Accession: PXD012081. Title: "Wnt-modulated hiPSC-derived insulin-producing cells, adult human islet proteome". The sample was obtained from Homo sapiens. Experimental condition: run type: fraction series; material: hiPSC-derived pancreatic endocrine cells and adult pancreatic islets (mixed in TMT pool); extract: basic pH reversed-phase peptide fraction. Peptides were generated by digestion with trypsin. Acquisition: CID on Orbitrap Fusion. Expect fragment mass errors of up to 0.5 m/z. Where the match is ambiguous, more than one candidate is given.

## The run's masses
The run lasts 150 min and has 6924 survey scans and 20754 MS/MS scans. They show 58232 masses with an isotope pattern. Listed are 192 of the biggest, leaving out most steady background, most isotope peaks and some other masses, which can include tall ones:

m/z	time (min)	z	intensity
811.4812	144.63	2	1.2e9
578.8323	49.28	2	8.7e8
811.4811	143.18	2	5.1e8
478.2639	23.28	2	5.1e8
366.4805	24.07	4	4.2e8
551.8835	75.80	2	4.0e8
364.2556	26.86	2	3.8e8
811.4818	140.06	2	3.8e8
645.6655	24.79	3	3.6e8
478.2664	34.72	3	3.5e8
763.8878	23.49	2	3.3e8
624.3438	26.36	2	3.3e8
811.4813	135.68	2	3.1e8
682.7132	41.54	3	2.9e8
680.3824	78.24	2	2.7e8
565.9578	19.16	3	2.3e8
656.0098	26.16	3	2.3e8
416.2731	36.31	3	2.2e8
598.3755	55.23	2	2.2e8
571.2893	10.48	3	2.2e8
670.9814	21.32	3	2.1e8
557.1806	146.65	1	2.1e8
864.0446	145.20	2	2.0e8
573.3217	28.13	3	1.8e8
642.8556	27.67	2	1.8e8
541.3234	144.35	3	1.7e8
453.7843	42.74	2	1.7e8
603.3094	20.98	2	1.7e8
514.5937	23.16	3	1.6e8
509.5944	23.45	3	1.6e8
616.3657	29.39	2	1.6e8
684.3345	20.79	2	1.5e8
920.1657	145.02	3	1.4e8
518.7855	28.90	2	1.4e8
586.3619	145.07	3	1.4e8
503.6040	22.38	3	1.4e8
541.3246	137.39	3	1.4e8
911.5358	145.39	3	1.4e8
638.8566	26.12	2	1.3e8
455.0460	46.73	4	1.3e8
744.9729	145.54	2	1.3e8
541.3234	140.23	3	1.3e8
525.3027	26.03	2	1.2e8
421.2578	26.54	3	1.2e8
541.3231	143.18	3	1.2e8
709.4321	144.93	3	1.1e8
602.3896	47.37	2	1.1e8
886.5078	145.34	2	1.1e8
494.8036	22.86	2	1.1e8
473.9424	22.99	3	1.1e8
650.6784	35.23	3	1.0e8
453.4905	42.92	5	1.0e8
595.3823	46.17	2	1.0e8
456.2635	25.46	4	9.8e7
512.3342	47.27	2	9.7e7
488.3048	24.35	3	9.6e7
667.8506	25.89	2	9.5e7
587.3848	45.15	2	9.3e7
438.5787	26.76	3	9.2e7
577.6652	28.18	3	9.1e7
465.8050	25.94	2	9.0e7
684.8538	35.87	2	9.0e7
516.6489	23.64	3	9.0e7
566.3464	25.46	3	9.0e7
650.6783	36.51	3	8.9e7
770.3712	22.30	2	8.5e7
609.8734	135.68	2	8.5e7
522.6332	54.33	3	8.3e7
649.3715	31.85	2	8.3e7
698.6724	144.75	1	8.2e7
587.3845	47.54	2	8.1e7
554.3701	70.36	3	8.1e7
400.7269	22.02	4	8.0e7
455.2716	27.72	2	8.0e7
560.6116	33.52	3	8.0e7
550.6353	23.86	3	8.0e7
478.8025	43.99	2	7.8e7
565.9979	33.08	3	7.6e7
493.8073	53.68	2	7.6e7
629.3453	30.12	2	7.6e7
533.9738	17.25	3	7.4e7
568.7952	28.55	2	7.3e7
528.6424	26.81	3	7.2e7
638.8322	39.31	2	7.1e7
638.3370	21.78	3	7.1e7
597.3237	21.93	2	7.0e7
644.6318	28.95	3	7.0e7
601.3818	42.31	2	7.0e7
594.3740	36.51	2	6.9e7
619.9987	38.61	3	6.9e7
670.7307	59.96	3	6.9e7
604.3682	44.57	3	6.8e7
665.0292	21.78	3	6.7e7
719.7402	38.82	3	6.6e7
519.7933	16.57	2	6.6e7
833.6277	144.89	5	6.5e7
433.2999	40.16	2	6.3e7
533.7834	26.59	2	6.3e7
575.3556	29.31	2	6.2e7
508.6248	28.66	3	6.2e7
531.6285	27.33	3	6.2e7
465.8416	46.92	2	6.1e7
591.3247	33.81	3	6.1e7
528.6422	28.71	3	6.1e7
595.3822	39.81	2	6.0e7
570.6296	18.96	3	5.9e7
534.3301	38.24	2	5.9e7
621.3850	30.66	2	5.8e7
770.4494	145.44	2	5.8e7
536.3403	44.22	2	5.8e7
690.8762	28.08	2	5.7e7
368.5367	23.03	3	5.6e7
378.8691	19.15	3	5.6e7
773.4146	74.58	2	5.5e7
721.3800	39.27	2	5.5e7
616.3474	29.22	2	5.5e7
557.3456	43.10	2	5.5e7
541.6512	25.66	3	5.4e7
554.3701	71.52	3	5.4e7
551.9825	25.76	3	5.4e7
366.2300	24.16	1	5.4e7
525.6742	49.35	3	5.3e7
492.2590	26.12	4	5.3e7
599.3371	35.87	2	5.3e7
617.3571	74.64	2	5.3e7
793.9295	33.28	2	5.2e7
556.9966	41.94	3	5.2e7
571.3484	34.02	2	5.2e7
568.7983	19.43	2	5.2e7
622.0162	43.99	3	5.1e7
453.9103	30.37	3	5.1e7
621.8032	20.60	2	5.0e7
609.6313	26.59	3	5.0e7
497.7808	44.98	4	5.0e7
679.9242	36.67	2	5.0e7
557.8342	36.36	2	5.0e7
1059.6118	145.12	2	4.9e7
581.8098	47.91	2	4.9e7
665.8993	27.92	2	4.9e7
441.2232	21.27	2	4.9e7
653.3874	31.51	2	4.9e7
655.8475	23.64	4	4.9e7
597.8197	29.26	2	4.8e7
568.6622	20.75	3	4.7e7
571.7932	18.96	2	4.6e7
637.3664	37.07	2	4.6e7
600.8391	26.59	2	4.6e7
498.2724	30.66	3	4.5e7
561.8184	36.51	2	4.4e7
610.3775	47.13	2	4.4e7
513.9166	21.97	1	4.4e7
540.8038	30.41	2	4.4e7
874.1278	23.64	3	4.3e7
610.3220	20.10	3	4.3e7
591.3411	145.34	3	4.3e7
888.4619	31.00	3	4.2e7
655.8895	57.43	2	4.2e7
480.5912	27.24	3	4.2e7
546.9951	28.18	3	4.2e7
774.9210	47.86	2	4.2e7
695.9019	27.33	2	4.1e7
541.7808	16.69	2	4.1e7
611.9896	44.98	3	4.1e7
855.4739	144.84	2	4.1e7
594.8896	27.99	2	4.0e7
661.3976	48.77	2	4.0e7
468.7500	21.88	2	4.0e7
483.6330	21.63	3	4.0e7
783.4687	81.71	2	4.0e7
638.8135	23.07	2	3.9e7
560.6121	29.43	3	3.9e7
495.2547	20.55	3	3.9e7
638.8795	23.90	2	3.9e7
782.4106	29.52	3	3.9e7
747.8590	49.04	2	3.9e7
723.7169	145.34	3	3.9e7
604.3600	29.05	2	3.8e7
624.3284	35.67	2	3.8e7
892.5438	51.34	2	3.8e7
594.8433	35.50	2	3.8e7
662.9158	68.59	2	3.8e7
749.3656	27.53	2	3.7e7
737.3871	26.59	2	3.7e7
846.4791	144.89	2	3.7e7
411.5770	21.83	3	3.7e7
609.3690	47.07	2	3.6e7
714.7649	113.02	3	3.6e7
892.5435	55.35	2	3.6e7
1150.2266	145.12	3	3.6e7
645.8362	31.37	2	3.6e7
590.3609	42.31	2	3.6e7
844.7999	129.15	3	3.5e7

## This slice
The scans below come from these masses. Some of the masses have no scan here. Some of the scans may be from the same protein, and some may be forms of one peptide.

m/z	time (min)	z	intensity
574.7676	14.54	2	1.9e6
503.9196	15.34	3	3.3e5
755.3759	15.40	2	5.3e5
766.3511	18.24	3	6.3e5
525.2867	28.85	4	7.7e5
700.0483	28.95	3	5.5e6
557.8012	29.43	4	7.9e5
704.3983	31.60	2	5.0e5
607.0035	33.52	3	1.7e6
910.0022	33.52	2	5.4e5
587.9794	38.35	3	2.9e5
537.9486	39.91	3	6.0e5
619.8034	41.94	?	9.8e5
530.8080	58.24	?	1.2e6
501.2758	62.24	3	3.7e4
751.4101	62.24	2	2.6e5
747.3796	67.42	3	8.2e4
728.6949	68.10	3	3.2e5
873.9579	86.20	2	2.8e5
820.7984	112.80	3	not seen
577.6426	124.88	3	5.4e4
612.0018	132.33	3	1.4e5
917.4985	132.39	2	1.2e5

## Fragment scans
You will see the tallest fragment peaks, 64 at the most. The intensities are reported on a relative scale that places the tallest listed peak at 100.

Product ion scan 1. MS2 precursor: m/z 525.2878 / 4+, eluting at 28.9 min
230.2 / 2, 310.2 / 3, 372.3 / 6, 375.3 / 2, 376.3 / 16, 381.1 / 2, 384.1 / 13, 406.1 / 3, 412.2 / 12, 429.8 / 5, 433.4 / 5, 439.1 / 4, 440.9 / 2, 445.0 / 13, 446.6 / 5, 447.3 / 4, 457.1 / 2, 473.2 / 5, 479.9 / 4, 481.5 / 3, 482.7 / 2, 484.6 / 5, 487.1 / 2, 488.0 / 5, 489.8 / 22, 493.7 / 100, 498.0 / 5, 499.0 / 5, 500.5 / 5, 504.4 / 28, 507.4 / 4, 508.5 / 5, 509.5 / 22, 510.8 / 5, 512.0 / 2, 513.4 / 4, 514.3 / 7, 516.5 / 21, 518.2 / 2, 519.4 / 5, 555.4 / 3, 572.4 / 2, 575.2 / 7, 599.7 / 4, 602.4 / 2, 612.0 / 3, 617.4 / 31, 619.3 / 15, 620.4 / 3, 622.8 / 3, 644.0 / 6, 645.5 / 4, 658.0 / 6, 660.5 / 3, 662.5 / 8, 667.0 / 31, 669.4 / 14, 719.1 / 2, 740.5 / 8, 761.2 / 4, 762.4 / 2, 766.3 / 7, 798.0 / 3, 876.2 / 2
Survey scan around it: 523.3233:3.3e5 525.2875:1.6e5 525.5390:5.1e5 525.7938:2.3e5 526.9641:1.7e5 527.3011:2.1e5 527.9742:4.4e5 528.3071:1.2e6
What each peak is: 376.3 [y1]; 504.4 [y2]; 619.3 [y3]; 766.3 [y4]; 384.1 [y4^2]; 612.0 [y6^2]; 669.4 [y7^2]; 617.4 [b7^2]; 667.0 [b8^2]; 798.0 [b10^2]; 620.4 [y3+i]
Suggested sequence: (tmt)-ESESVDK(tmt)VM(ox)DQK(tmt)
Reliability: 99%
From: Heterogeneous nuclear ribonucleoprotein D0 (HNRNPD, Q14103)

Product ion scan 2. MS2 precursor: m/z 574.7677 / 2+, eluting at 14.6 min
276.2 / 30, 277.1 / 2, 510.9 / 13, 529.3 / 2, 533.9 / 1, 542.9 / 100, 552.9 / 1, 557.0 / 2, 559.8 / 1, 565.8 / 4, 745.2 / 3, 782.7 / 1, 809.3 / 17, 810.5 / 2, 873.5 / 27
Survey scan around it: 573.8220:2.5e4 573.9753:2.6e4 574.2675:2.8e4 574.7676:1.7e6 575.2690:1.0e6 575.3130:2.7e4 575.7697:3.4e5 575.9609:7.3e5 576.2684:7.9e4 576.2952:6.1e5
What each peak is: 276.2 [y2]; 873.5 [b5]; 565.8 [precursor-18^2]
Suggested sequence: (tmt)-M(ox)M(ox)SFDTR
Reliability: 60%
From: Guanine nucleotide-binding protein subunit alpha-13 (GNA13, Q14344), if the peptide is right

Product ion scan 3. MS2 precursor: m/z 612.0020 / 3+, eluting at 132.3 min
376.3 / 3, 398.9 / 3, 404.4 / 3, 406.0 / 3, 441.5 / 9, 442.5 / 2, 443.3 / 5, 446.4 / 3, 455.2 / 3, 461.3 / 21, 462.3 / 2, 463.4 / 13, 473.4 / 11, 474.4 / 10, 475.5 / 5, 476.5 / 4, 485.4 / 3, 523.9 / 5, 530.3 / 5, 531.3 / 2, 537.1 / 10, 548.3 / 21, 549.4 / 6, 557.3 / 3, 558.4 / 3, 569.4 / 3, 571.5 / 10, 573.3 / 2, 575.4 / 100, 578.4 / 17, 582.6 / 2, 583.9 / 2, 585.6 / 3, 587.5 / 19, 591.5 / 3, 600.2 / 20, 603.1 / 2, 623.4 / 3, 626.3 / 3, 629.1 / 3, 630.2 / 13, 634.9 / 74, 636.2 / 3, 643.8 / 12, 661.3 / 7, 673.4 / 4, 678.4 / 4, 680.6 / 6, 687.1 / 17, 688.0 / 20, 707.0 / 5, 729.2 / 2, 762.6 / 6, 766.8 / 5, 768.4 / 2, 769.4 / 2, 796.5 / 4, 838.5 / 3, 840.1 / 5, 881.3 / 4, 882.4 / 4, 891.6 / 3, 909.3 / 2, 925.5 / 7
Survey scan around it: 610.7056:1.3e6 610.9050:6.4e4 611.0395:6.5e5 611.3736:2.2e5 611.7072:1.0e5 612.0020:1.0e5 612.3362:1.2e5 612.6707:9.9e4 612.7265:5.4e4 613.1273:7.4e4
What each peak is: 404.4 [y3]; 461.3 [y4]; 548.3 [y5]; 762.6 [y7]; 571.5 [b3]; 796.5 [b5]; 925.5 [b6]; 463.4 [b6^2]; 537.1 [b7^2]; 587.5 [b8^2]; 643.8 [b9^2]; 578.4 [b8-18^2]; 634.9 [b9-18^2]; 462.3 [y4+i]; 549.4 [y5+i]
Suggested sequence: (tmt)-LLDPQEFTLSGTQR
Reliability: 99%
From: Tenascin (TNC, P24821)

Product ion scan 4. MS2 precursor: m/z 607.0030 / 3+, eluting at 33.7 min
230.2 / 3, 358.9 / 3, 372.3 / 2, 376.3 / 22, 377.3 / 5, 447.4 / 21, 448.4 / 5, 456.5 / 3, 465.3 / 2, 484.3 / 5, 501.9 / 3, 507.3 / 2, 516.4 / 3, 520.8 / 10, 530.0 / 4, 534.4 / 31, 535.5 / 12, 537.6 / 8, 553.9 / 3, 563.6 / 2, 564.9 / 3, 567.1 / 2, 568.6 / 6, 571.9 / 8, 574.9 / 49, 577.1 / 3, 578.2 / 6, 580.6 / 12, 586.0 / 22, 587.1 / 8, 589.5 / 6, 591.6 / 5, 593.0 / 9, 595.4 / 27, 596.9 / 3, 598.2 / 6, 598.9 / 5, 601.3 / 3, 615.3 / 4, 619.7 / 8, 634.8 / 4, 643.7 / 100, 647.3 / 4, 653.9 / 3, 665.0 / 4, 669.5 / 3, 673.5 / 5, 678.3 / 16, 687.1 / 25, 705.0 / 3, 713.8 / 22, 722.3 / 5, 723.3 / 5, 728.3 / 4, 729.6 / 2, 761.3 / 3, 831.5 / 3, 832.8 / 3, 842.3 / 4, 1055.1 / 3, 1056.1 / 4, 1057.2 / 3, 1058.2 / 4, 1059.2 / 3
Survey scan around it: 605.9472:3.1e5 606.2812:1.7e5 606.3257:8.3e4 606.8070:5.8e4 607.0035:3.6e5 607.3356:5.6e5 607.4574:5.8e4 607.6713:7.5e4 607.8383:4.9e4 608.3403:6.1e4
What each peak is: 376.3 [y1]; 447.4 [y2]; 534.4 [y3]; 647.3 [y4]; 615.3 [b3]; 728.3 [b4]; 465.3 [b6^2]; 643.7 [b9^2]; 687.1 [b10^2]; 516.4 [y3-18]; 520.8 [b7-18^2]; 678.3 [b10-18^2 or b10-17^2]; 713.8 [b11-18^2 or b11-17^2]; 377.3 [y1+i]; 448.4 [y2+i]; 535.5 [y3+i]
Suggested sequence: (tmt)-QQEINSENLSAK(tmt)
Reliability: 99%
From: N-alpha-acetyltransferase 16, NatA auxiliary subunit (NAA16, Q6N069)

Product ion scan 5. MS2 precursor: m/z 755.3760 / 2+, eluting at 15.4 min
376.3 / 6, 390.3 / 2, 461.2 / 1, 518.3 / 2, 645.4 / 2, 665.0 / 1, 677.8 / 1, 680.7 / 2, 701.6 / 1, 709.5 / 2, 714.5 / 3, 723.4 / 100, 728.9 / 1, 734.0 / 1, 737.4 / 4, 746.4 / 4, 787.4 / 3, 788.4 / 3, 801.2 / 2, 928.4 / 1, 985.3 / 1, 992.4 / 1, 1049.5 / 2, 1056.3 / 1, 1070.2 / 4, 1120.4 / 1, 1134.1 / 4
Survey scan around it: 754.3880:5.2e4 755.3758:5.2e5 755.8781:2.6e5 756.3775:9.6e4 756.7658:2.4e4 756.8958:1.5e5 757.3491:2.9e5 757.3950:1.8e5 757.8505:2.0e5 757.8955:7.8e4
What each peak is: 376.3 [y1]; 709.5 [y4]; 746.4 [precursor-18^2]
Suggested sequence: (tmt)-C(cam)AGPGEM(ox)ADK(tmt)
Reliability: 90%
From: Slit homolog 2 protein (SLIT2, O94813)

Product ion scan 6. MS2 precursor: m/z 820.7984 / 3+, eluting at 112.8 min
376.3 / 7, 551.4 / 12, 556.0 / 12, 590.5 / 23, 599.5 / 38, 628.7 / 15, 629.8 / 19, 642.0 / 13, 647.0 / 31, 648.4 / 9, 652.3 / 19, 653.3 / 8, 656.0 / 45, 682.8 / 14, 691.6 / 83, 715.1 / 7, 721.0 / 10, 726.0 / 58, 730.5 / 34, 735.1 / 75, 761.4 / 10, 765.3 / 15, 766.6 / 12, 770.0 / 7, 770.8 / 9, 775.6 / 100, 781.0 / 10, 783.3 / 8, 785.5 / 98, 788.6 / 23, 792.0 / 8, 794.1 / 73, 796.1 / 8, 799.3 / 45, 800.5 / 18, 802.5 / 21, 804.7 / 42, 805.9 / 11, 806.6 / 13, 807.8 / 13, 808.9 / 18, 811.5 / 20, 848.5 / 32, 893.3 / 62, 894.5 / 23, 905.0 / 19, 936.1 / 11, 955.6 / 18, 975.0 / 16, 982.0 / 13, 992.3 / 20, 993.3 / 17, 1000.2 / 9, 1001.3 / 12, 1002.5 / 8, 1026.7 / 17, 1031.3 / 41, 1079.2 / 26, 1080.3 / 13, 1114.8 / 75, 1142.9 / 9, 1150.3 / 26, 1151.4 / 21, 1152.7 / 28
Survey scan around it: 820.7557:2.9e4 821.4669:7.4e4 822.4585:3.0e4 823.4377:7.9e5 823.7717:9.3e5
What each peak is: 652.3 [y6]; 765.3 [y7]; 893.3 [y9]; 992.3 [y10]; 1079.2 [y11]; 1150.3 [y12]; 599.5 [b7^2]; 656.0 [b8^2]; 691.6 [b9^2]; 735.1 [b10^2]; 848.5 [b13^2]; 905.0 [b14^2]; 955.6 [b15^2]; 1026.7 [b17^2]; 982.0 [b16-18^2]; 653.3 [y6+i]; 1080.3 [y11+i]; 1151.4 [y12+i]
Suggested sequence: (tmt)-K(tmt)AYSTTSIASVAGLTAAAYR
Reliability: 99%
From: NADH dehydrogenase [ubiquinone] 1 alpha subcomplex subunit 11 (NDUFA11, Q86Y39)

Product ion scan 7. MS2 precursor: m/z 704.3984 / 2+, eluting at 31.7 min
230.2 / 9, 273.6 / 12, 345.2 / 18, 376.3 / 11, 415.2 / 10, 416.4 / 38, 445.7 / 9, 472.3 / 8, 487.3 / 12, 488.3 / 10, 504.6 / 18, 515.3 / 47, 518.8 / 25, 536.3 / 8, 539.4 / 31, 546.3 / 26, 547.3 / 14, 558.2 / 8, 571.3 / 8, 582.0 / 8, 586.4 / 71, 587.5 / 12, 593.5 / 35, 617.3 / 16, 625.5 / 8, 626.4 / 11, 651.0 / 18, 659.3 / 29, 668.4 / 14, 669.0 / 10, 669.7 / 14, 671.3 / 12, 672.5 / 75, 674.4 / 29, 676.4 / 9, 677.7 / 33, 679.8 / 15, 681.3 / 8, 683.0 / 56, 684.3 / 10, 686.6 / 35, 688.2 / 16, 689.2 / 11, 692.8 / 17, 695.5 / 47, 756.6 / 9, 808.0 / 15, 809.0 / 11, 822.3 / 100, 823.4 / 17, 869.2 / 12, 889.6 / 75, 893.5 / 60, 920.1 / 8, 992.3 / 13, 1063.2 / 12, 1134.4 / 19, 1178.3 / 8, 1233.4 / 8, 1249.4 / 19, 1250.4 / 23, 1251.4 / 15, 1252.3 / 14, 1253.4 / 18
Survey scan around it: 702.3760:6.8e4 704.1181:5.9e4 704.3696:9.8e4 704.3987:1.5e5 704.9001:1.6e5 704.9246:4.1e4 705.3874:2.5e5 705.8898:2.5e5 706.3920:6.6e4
What each peak is: 376.3 [y1]; 539.4 [y2]; 668.4 [y3]; 822.3 [y5]; 893.5 [y6]; 345.2 [b1]; 416.4 [b2]; 515.3 [b3]; 586.4 [b4]; 487.3 [a3]; 695.5 [precursor-18^2]; 587.5 [b4+i]; 823.4 [y5+i]
Suggested sequence: (tmt)-DAVAPGEYK(tmt)
Reliability: 99%
From: Membrane-associated phosphatidylinositol transfer protein 1 (PITPNM1, O00562)

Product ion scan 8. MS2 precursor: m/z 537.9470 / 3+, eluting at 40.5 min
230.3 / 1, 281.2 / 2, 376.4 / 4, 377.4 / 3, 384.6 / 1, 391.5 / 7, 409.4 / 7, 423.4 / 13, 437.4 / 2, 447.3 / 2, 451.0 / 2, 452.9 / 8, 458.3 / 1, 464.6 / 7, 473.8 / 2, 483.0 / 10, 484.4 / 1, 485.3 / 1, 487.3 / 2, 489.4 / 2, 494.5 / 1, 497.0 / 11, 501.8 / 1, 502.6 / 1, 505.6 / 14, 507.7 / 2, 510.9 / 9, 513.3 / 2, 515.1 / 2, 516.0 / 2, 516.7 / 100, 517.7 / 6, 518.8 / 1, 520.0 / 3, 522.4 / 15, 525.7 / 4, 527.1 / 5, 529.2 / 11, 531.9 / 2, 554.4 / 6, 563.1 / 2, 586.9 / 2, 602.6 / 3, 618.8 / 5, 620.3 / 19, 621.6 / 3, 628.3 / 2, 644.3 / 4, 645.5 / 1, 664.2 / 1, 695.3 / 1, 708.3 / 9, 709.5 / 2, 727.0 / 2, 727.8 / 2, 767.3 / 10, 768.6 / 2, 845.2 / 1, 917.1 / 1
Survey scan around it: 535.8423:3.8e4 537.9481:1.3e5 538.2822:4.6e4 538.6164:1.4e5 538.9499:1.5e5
What each peak is: 376.4 [y1]; 505.6 [y2]; 620.3 [y3]; 767.3 [y4]; 452.9 [y5^2]; 708.3 [b4]; 423.4 [b5^2]; 497.0 [b6^2]; 554.4 [b7^2]; 618.8 [b8^2]
Suggested sequence: (tmt)-SFPM(ox)HFDEK(tmt)
Reliability: 99%
From: ERO1-like protein beta (ERO1B, Q86YB8)

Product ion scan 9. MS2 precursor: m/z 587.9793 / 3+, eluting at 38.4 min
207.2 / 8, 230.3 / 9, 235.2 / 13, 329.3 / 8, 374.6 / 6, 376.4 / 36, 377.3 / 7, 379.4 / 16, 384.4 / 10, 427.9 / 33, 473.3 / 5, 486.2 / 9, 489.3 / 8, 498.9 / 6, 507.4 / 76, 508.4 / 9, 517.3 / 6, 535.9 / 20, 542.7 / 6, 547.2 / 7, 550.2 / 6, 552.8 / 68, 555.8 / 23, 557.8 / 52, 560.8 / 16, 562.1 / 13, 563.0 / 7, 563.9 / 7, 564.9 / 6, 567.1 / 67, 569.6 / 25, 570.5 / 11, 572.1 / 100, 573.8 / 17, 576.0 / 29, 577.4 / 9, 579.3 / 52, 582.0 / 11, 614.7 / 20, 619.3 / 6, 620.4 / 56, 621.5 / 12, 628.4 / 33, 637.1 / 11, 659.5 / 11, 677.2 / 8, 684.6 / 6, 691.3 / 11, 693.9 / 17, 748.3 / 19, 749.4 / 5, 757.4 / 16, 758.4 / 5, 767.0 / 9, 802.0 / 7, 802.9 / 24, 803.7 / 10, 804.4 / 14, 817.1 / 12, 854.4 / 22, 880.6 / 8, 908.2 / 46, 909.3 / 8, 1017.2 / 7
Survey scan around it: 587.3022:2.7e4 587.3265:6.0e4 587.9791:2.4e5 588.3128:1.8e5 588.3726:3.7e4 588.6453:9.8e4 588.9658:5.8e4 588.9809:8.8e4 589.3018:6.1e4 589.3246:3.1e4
What each peak is: 376.4 [y1]; 507.4 [y2]; 620.4 [y3]; 757.4 [y4]; 379.4 [y4^2]; 854.4 [y5]; 427.9 [y5^2]; 517.3 [b3]; 677.2 [b4]; 748.3 [b5]; 374.6 [b5^2]; 908.2 [b6]; 572.1 [b8^2]; 628.4 [b9^2]; 693.9 [b10^2]; 619.3 [b9-18^2]; 582.0 [precursor-18^3]; 377.3 [y1+i]; 508.4 [y2+i]; 621.5 [y3+i]; 749.4 [b5+i]; 758.4 [y4+i]; 909.3 [b6+i]
Suggested sequence: (tmt)-TVSC(cam)AC(cam)PHLMK(tmt)
Reliability: 99%
From: Prolow-density lipoprotein receptor-related protein 1 (LRP1, Q07954)

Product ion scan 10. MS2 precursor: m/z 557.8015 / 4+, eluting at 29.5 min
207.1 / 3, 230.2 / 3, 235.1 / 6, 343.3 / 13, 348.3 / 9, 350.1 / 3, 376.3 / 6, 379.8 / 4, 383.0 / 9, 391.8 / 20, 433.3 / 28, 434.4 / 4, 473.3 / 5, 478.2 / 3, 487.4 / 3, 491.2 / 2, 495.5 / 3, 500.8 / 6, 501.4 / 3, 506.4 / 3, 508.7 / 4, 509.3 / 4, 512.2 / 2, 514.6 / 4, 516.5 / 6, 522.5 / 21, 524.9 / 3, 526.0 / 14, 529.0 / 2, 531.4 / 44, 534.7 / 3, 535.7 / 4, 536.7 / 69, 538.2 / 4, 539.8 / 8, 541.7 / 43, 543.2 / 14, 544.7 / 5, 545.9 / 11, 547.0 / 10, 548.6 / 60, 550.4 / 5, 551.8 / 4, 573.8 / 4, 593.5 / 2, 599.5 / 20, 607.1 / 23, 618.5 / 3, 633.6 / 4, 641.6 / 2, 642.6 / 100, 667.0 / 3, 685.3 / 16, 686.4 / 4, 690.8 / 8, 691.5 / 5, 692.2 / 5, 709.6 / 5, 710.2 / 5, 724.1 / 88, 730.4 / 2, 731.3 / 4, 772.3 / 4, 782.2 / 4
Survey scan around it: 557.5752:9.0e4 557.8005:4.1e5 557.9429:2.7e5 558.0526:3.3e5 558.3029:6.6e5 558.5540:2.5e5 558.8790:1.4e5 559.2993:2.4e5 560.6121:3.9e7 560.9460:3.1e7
What each peak is: 376.3 [y1]; 433.3 [y2]; 685.3 [y4]; 343.3 [y4^2]; 391.8 [y5^2]; 607.1 [b8^2]; 642.6 [b9^2]; 724.1 [b10^2]; 599.5 [b13^3]; 548.6 [y3 or b7-18^2]; 434.4 [y2+i]; 686.4 [y4+i]
Suggested sequence: (tmt)-NREEQNLVAYPHDGK(tmt)
Reliability: 99%
From: PR domain zinc finger protein 4 (PRDM4, Q9UKN5)

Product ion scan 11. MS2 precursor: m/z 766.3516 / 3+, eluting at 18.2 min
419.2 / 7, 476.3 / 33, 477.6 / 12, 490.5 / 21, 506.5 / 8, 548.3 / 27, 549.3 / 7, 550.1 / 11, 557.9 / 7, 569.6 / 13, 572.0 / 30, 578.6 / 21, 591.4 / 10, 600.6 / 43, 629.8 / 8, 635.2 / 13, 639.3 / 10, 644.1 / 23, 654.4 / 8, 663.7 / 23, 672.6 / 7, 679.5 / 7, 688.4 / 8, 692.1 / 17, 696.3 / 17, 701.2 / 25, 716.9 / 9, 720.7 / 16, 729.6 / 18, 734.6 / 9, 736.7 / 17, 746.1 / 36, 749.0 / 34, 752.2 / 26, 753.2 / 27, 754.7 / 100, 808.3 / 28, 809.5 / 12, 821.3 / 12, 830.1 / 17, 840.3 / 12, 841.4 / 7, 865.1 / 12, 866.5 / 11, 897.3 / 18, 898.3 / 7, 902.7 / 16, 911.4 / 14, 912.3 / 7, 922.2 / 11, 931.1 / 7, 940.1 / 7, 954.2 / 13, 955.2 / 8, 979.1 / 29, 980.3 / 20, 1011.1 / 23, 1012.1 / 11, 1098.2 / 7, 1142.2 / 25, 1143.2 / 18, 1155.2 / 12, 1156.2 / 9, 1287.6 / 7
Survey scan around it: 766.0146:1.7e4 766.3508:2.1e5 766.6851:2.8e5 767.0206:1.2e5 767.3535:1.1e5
What each peak is: 419.2 [y3]; 476.3 [y4]; 639.3 [y5]; 696.3 [y6]; 753.2 [y7]; 840.3 [y8]; 897.3 [y9]; 954.2 [y10]; 506.5 [y11^2]; 1098.2 [y12]; 550.1 [y12^2]; 688.4 [y15^2]; 716.9 [y16^2]; 548.3 [b4]; 808.3 [b6]; 865.1 [b7]; 922.2 [b8]; 600.6 [b11^2]; 644.1 [b12^2]; 701.2 [b14^2]; 729.6 [b15^2]; 830.1 [b18^2]; 911.4 [b19^2]; 940.1 [b20^2]; 591.4 [b11-18^2]; 549.3 [b4+i]; 809.5 [b6+i]; 841.4 [y8+i]; 898.3 [y9+i]; 955.2 [y10+i]
Suggested sequence: (tmt)-SSGSPYGGGYGSGGGSGGYGSR(cit)R
Reliability: 85%
Other contenders: (tmt)-SSGSPYGGGYGSGGGSGGYGSRR(cit), 5%
From: Heterogeneous nuclear ribonucleoprotein A3 (HNRNPA3, P51991)

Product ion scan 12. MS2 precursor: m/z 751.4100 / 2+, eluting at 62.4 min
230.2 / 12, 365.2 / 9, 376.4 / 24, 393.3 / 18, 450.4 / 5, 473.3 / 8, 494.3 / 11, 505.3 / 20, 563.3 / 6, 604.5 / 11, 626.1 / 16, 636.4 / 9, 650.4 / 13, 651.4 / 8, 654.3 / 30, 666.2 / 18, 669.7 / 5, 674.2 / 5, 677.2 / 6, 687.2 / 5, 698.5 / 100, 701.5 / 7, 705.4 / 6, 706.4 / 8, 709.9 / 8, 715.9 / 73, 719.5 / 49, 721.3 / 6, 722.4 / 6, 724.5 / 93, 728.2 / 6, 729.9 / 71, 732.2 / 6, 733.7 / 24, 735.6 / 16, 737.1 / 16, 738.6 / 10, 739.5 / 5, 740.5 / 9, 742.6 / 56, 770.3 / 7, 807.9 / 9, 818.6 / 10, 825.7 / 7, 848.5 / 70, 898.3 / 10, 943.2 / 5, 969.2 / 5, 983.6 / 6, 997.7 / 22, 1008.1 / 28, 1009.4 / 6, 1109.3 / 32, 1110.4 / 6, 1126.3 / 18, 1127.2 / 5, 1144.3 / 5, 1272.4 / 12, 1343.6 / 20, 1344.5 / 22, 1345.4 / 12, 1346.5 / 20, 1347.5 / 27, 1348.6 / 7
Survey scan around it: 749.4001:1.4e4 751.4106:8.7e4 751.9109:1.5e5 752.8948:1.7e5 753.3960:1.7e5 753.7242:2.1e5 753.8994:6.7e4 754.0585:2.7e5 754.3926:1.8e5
What each peak is: 376.4 [y1]; 505.3 [y2]; 604.5 [y3]; 848.5 [y5]; 1109.3 [y7]; 393.3 [b1]; 494.3 [b2]; 654.3 [b3]; 898.3 [b5]; 997.7 [b6]; 636.4 [b3-18]; 365.2 [a1]; 626.1 [a3]; 742.6 [precursor-18^2]; 1110.4 [y7+i]
Suggested sequence: (tmt)-YTC(cam)PFVEK(tmt)
Reliability: 99%
From: Membrane-associated phosphatidylinositol transfer protein 1 (PITPNM1, O00562)

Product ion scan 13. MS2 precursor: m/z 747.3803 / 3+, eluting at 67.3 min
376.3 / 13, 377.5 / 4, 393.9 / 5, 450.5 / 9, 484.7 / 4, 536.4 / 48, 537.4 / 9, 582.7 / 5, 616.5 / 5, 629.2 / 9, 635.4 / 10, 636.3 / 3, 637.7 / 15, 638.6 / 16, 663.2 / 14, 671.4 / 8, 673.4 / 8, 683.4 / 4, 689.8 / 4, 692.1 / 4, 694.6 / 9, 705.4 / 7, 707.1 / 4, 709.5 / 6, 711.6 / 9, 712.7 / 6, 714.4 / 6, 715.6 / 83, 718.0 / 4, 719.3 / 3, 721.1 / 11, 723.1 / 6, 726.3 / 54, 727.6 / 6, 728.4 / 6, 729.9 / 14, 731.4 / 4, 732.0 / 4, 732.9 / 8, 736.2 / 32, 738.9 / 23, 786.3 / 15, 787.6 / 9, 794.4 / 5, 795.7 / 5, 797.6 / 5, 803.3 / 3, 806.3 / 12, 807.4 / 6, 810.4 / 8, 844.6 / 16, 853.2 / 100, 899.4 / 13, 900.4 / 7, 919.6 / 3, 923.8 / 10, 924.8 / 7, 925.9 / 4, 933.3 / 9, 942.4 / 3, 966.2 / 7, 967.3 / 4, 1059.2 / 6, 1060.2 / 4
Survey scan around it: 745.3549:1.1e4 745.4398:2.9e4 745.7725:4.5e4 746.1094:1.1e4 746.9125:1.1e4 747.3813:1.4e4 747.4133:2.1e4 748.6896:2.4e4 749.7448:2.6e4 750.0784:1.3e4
What each peak is: 376.3 [y1]; 536.4 [y2]; 635.4 [y3]; 806.3 [y5]; 671.4 [y9^2]; 673.4 [b5]; 786.3 [b6]; 899.4 [b7]; 637.7 [b10^2]; 853.2 [b14^2]; 933.3 [b15^2]; 731.4 [y4-18]; 923.8 [b15-18^2]; 377.5 [y1+i]; 537.4 [y2+i]; 636.3 [y3+i]; 807.4 [y5+i]; 900.4 [b7+i]
Suggested sequence: (tmt)-SPSTAILC(cam)NTC(cam)GNVC(cam)K(tmt)
Reliability: 99%
From: Actin-binding LIM protein 2 (ABLIM2, Q6H8Q1)

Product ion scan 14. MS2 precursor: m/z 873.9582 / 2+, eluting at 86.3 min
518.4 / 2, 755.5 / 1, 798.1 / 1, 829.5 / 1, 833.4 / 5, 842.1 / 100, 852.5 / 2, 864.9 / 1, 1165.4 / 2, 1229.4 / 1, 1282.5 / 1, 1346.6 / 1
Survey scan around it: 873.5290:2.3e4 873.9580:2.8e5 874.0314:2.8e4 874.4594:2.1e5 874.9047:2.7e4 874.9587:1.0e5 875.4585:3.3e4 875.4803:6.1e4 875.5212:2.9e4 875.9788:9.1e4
What each peak is: 518.4 [b3]; 1346.6 [b10]
Suggested sequence: (tmt)-SSNPMM(ox)VLQLPER
Reliability: 50%
Other contenders: (tmt)-SSNPM(ox)MVLQLPER, 40%
From: mRNA export factor RAE1 (RAE1, P78406)

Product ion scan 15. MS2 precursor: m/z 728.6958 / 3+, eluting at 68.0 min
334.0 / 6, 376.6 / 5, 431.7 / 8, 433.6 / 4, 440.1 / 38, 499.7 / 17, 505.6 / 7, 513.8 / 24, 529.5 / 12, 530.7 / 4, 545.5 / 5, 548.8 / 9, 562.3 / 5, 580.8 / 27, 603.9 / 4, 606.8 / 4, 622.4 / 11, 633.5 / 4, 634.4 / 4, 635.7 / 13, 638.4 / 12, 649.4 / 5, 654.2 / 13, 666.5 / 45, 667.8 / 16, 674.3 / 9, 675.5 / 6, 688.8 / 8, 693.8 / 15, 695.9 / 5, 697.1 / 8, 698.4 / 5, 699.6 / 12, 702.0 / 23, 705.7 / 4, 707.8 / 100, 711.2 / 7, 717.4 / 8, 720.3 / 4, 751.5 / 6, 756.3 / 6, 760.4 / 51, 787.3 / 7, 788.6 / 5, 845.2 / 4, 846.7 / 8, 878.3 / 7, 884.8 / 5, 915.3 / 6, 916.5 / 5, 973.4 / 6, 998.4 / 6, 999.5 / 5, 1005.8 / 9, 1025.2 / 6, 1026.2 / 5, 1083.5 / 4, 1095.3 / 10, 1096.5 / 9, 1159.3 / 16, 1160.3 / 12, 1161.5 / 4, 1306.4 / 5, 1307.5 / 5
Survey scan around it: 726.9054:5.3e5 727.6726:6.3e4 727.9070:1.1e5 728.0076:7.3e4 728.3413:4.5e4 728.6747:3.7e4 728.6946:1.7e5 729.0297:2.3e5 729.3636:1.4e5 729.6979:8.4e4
What each peak is: 545.5 [y4]; 674.3 [y5]; 787.3 [y6]; 654.2 [y10^2]; 529.5 [b3]; 666.5 [b4]; 440.1 [b6^2]; 635.7 [b9^2]; 699.6 [b10^2]; 1005.8 [b15^2]; 649.4 [b4-17]; 638.4 [a4]; 530.7 [b3+i]
Suggested sequence: (tmt)-NANHPDFPM(ox)QIEQLER
Reliability: 90%
Other contenders: (tmt)-NANHPDFP(ox)MQIEQLER, 10%
From: Cytoplasmic dynein 1 heavy chain 1 (DYNC1H1, Q14204)

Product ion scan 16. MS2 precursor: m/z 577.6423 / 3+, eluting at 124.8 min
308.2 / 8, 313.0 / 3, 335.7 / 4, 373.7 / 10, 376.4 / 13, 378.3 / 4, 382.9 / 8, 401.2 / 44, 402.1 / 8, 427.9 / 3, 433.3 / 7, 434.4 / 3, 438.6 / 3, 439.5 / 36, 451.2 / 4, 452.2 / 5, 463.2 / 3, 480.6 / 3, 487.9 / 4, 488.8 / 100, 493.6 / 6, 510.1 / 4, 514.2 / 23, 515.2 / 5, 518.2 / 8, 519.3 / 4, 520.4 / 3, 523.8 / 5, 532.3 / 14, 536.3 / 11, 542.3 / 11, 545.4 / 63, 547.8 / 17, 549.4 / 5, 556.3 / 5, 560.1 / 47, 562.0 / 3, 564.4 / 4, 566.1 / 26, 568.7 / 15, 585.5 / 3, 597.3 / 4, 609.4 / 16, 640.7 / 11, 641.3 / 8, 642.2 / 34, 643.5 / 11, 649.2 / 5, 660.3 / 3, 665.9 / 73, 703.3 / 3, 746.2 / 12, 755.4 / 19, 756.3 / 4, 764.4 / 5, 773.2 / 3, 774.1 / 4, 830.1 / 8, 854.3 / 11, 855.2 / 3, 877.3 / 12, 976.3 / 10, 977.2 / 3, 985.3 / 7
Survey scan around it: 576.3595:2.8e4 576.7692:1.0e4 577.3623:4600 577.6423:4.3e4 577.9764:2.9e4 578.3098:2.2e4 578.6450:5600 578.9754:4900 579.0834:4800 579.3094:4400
What each peak is: 401.2 [y3]; 514.2 [y4]; 642.2 [y5]; 755.4 [y6]; 378.3 [y6^2]; 854.3 [y7]; 518.2 [b3]; 308.2 [b4^2]; 746.2 [b5]; 373.7 [b5^2]; 877.3 [b6]; 439.5 [b6^2]; 976.3 [b7]; 488.8 [b7^2]; 545.4 [b8^2]; 609.4 [b9^2]; 665.9 [b10^2]; 536.3 [b8-18^2]; 402.1 [y3+i]; 515.2 [y4+i]; 519.3 [b3+i]; 756.3 [y6+i]; 855.2 [y7+i]; 977.2 [b7+i]
Suggested sequence: (tmt)-SSNPMMVLQLPER
Reliability: 99%
From: mRNA export factor RAE1 (RAE1, P78406)

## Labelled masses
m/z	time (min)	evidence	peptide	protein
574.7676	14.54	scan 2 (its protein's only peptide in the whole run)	(tmt)-M(ox)M(ox)SFDTR (uncertain)	GNA13, if the peptide is right (rests on one peptide)
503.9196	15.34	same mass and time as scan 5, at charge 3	(tmt)-C(cam)AGPGEM(ox)ADK(tmt)	SLIT2
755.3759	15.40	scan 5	(tmt)-C(cam)AGPGEM(ox)ADK(tmt)	SLIT2
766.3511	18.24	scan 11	(tmt)-SSGSPYGGGYGSGGGSGGYGSR(cit)R (site uncertain)	HNRNPA3
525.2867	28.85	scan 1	(tmt)-ESESVDK(tmt)VM(ox)DQK(tmt)	HNRNPD
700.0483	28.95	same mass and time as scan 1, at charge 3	(tmt)-ESESVDK(tmt)VM(ox)DQK(tmt)	HNRNPD
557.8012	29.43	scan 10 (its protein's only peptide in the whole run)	(tmt)-NREEQNLVAYPHDGK(tmt)	PRDM4 (rests on one peptide)
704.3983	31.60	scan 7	(tmt)-DAVAPGEYK(tmt)	PITPNM1
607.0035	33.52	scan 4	(tmt)-QQEINSENLSAK(tmt)	NAA16
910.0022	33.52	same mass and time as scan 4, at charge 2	(tmt)-QQEINSENLSAK(tmt)	NAA16
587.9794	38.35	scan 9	(tmt)-TVSC(cam)AC(cam)PHLMK(tmt)	LRP1
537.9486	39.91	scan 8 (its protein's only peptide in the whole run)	(tmt)-SFPM(ox)HFDEK(tmt)	ERO1B (rests on one peptide)
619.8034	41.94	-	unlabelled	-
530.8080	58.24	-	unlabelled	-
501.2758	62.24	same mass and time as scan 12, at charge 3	(tmt)-YTC(cam)PFVEK(tmt)	PITPNM1
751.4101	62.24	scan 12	(tmt)-YTC(cam)PFVEK(tmt)	PITPNM1
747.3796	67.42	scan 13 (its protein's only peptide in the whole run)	(tmt)-SPSTAILC(cam)NTC(cam)GNVC(cam)K(tmt)	ABLIM2 (rests on one peptide)
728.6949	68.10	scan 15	(tmt)-NANHPDFPM(ox)QIEQLER (site uncertain)	DYNC1H1
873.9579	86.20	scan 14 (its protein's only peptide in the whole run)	(tmt)-SSNPMM(ox)VLQLPER (site uncertain)	RAE1 (rests on one peptide)
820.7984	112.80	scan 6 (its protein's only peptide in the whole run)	(tmt)-K(tmt)AYSTTSIASVAGLTAAAYR	NDUFA11 (rests on one peptide)
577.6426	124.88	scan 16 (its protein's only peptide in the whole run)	(tmt)-SSNPMMVLQLPER	RAE1 (rests on one peptide)
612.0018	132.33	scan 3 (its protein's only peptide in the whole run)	(tmt)-LLDPQEFTLSGTQR	TNC (rests on one peptide)
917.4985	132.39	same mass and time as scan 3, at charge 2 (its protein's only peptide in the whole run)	(tmt)-LLDPQEFTLSGTQR	TNC (rests on one peptide)

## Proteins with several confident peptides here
- Scans 7 and 12: 2 peptides of Membrane-associated phosphatidylinositol transfer protein 1 (PITPNM1, O00562). These scans cover residues 99-106 and 146-154 of its 1244 residues.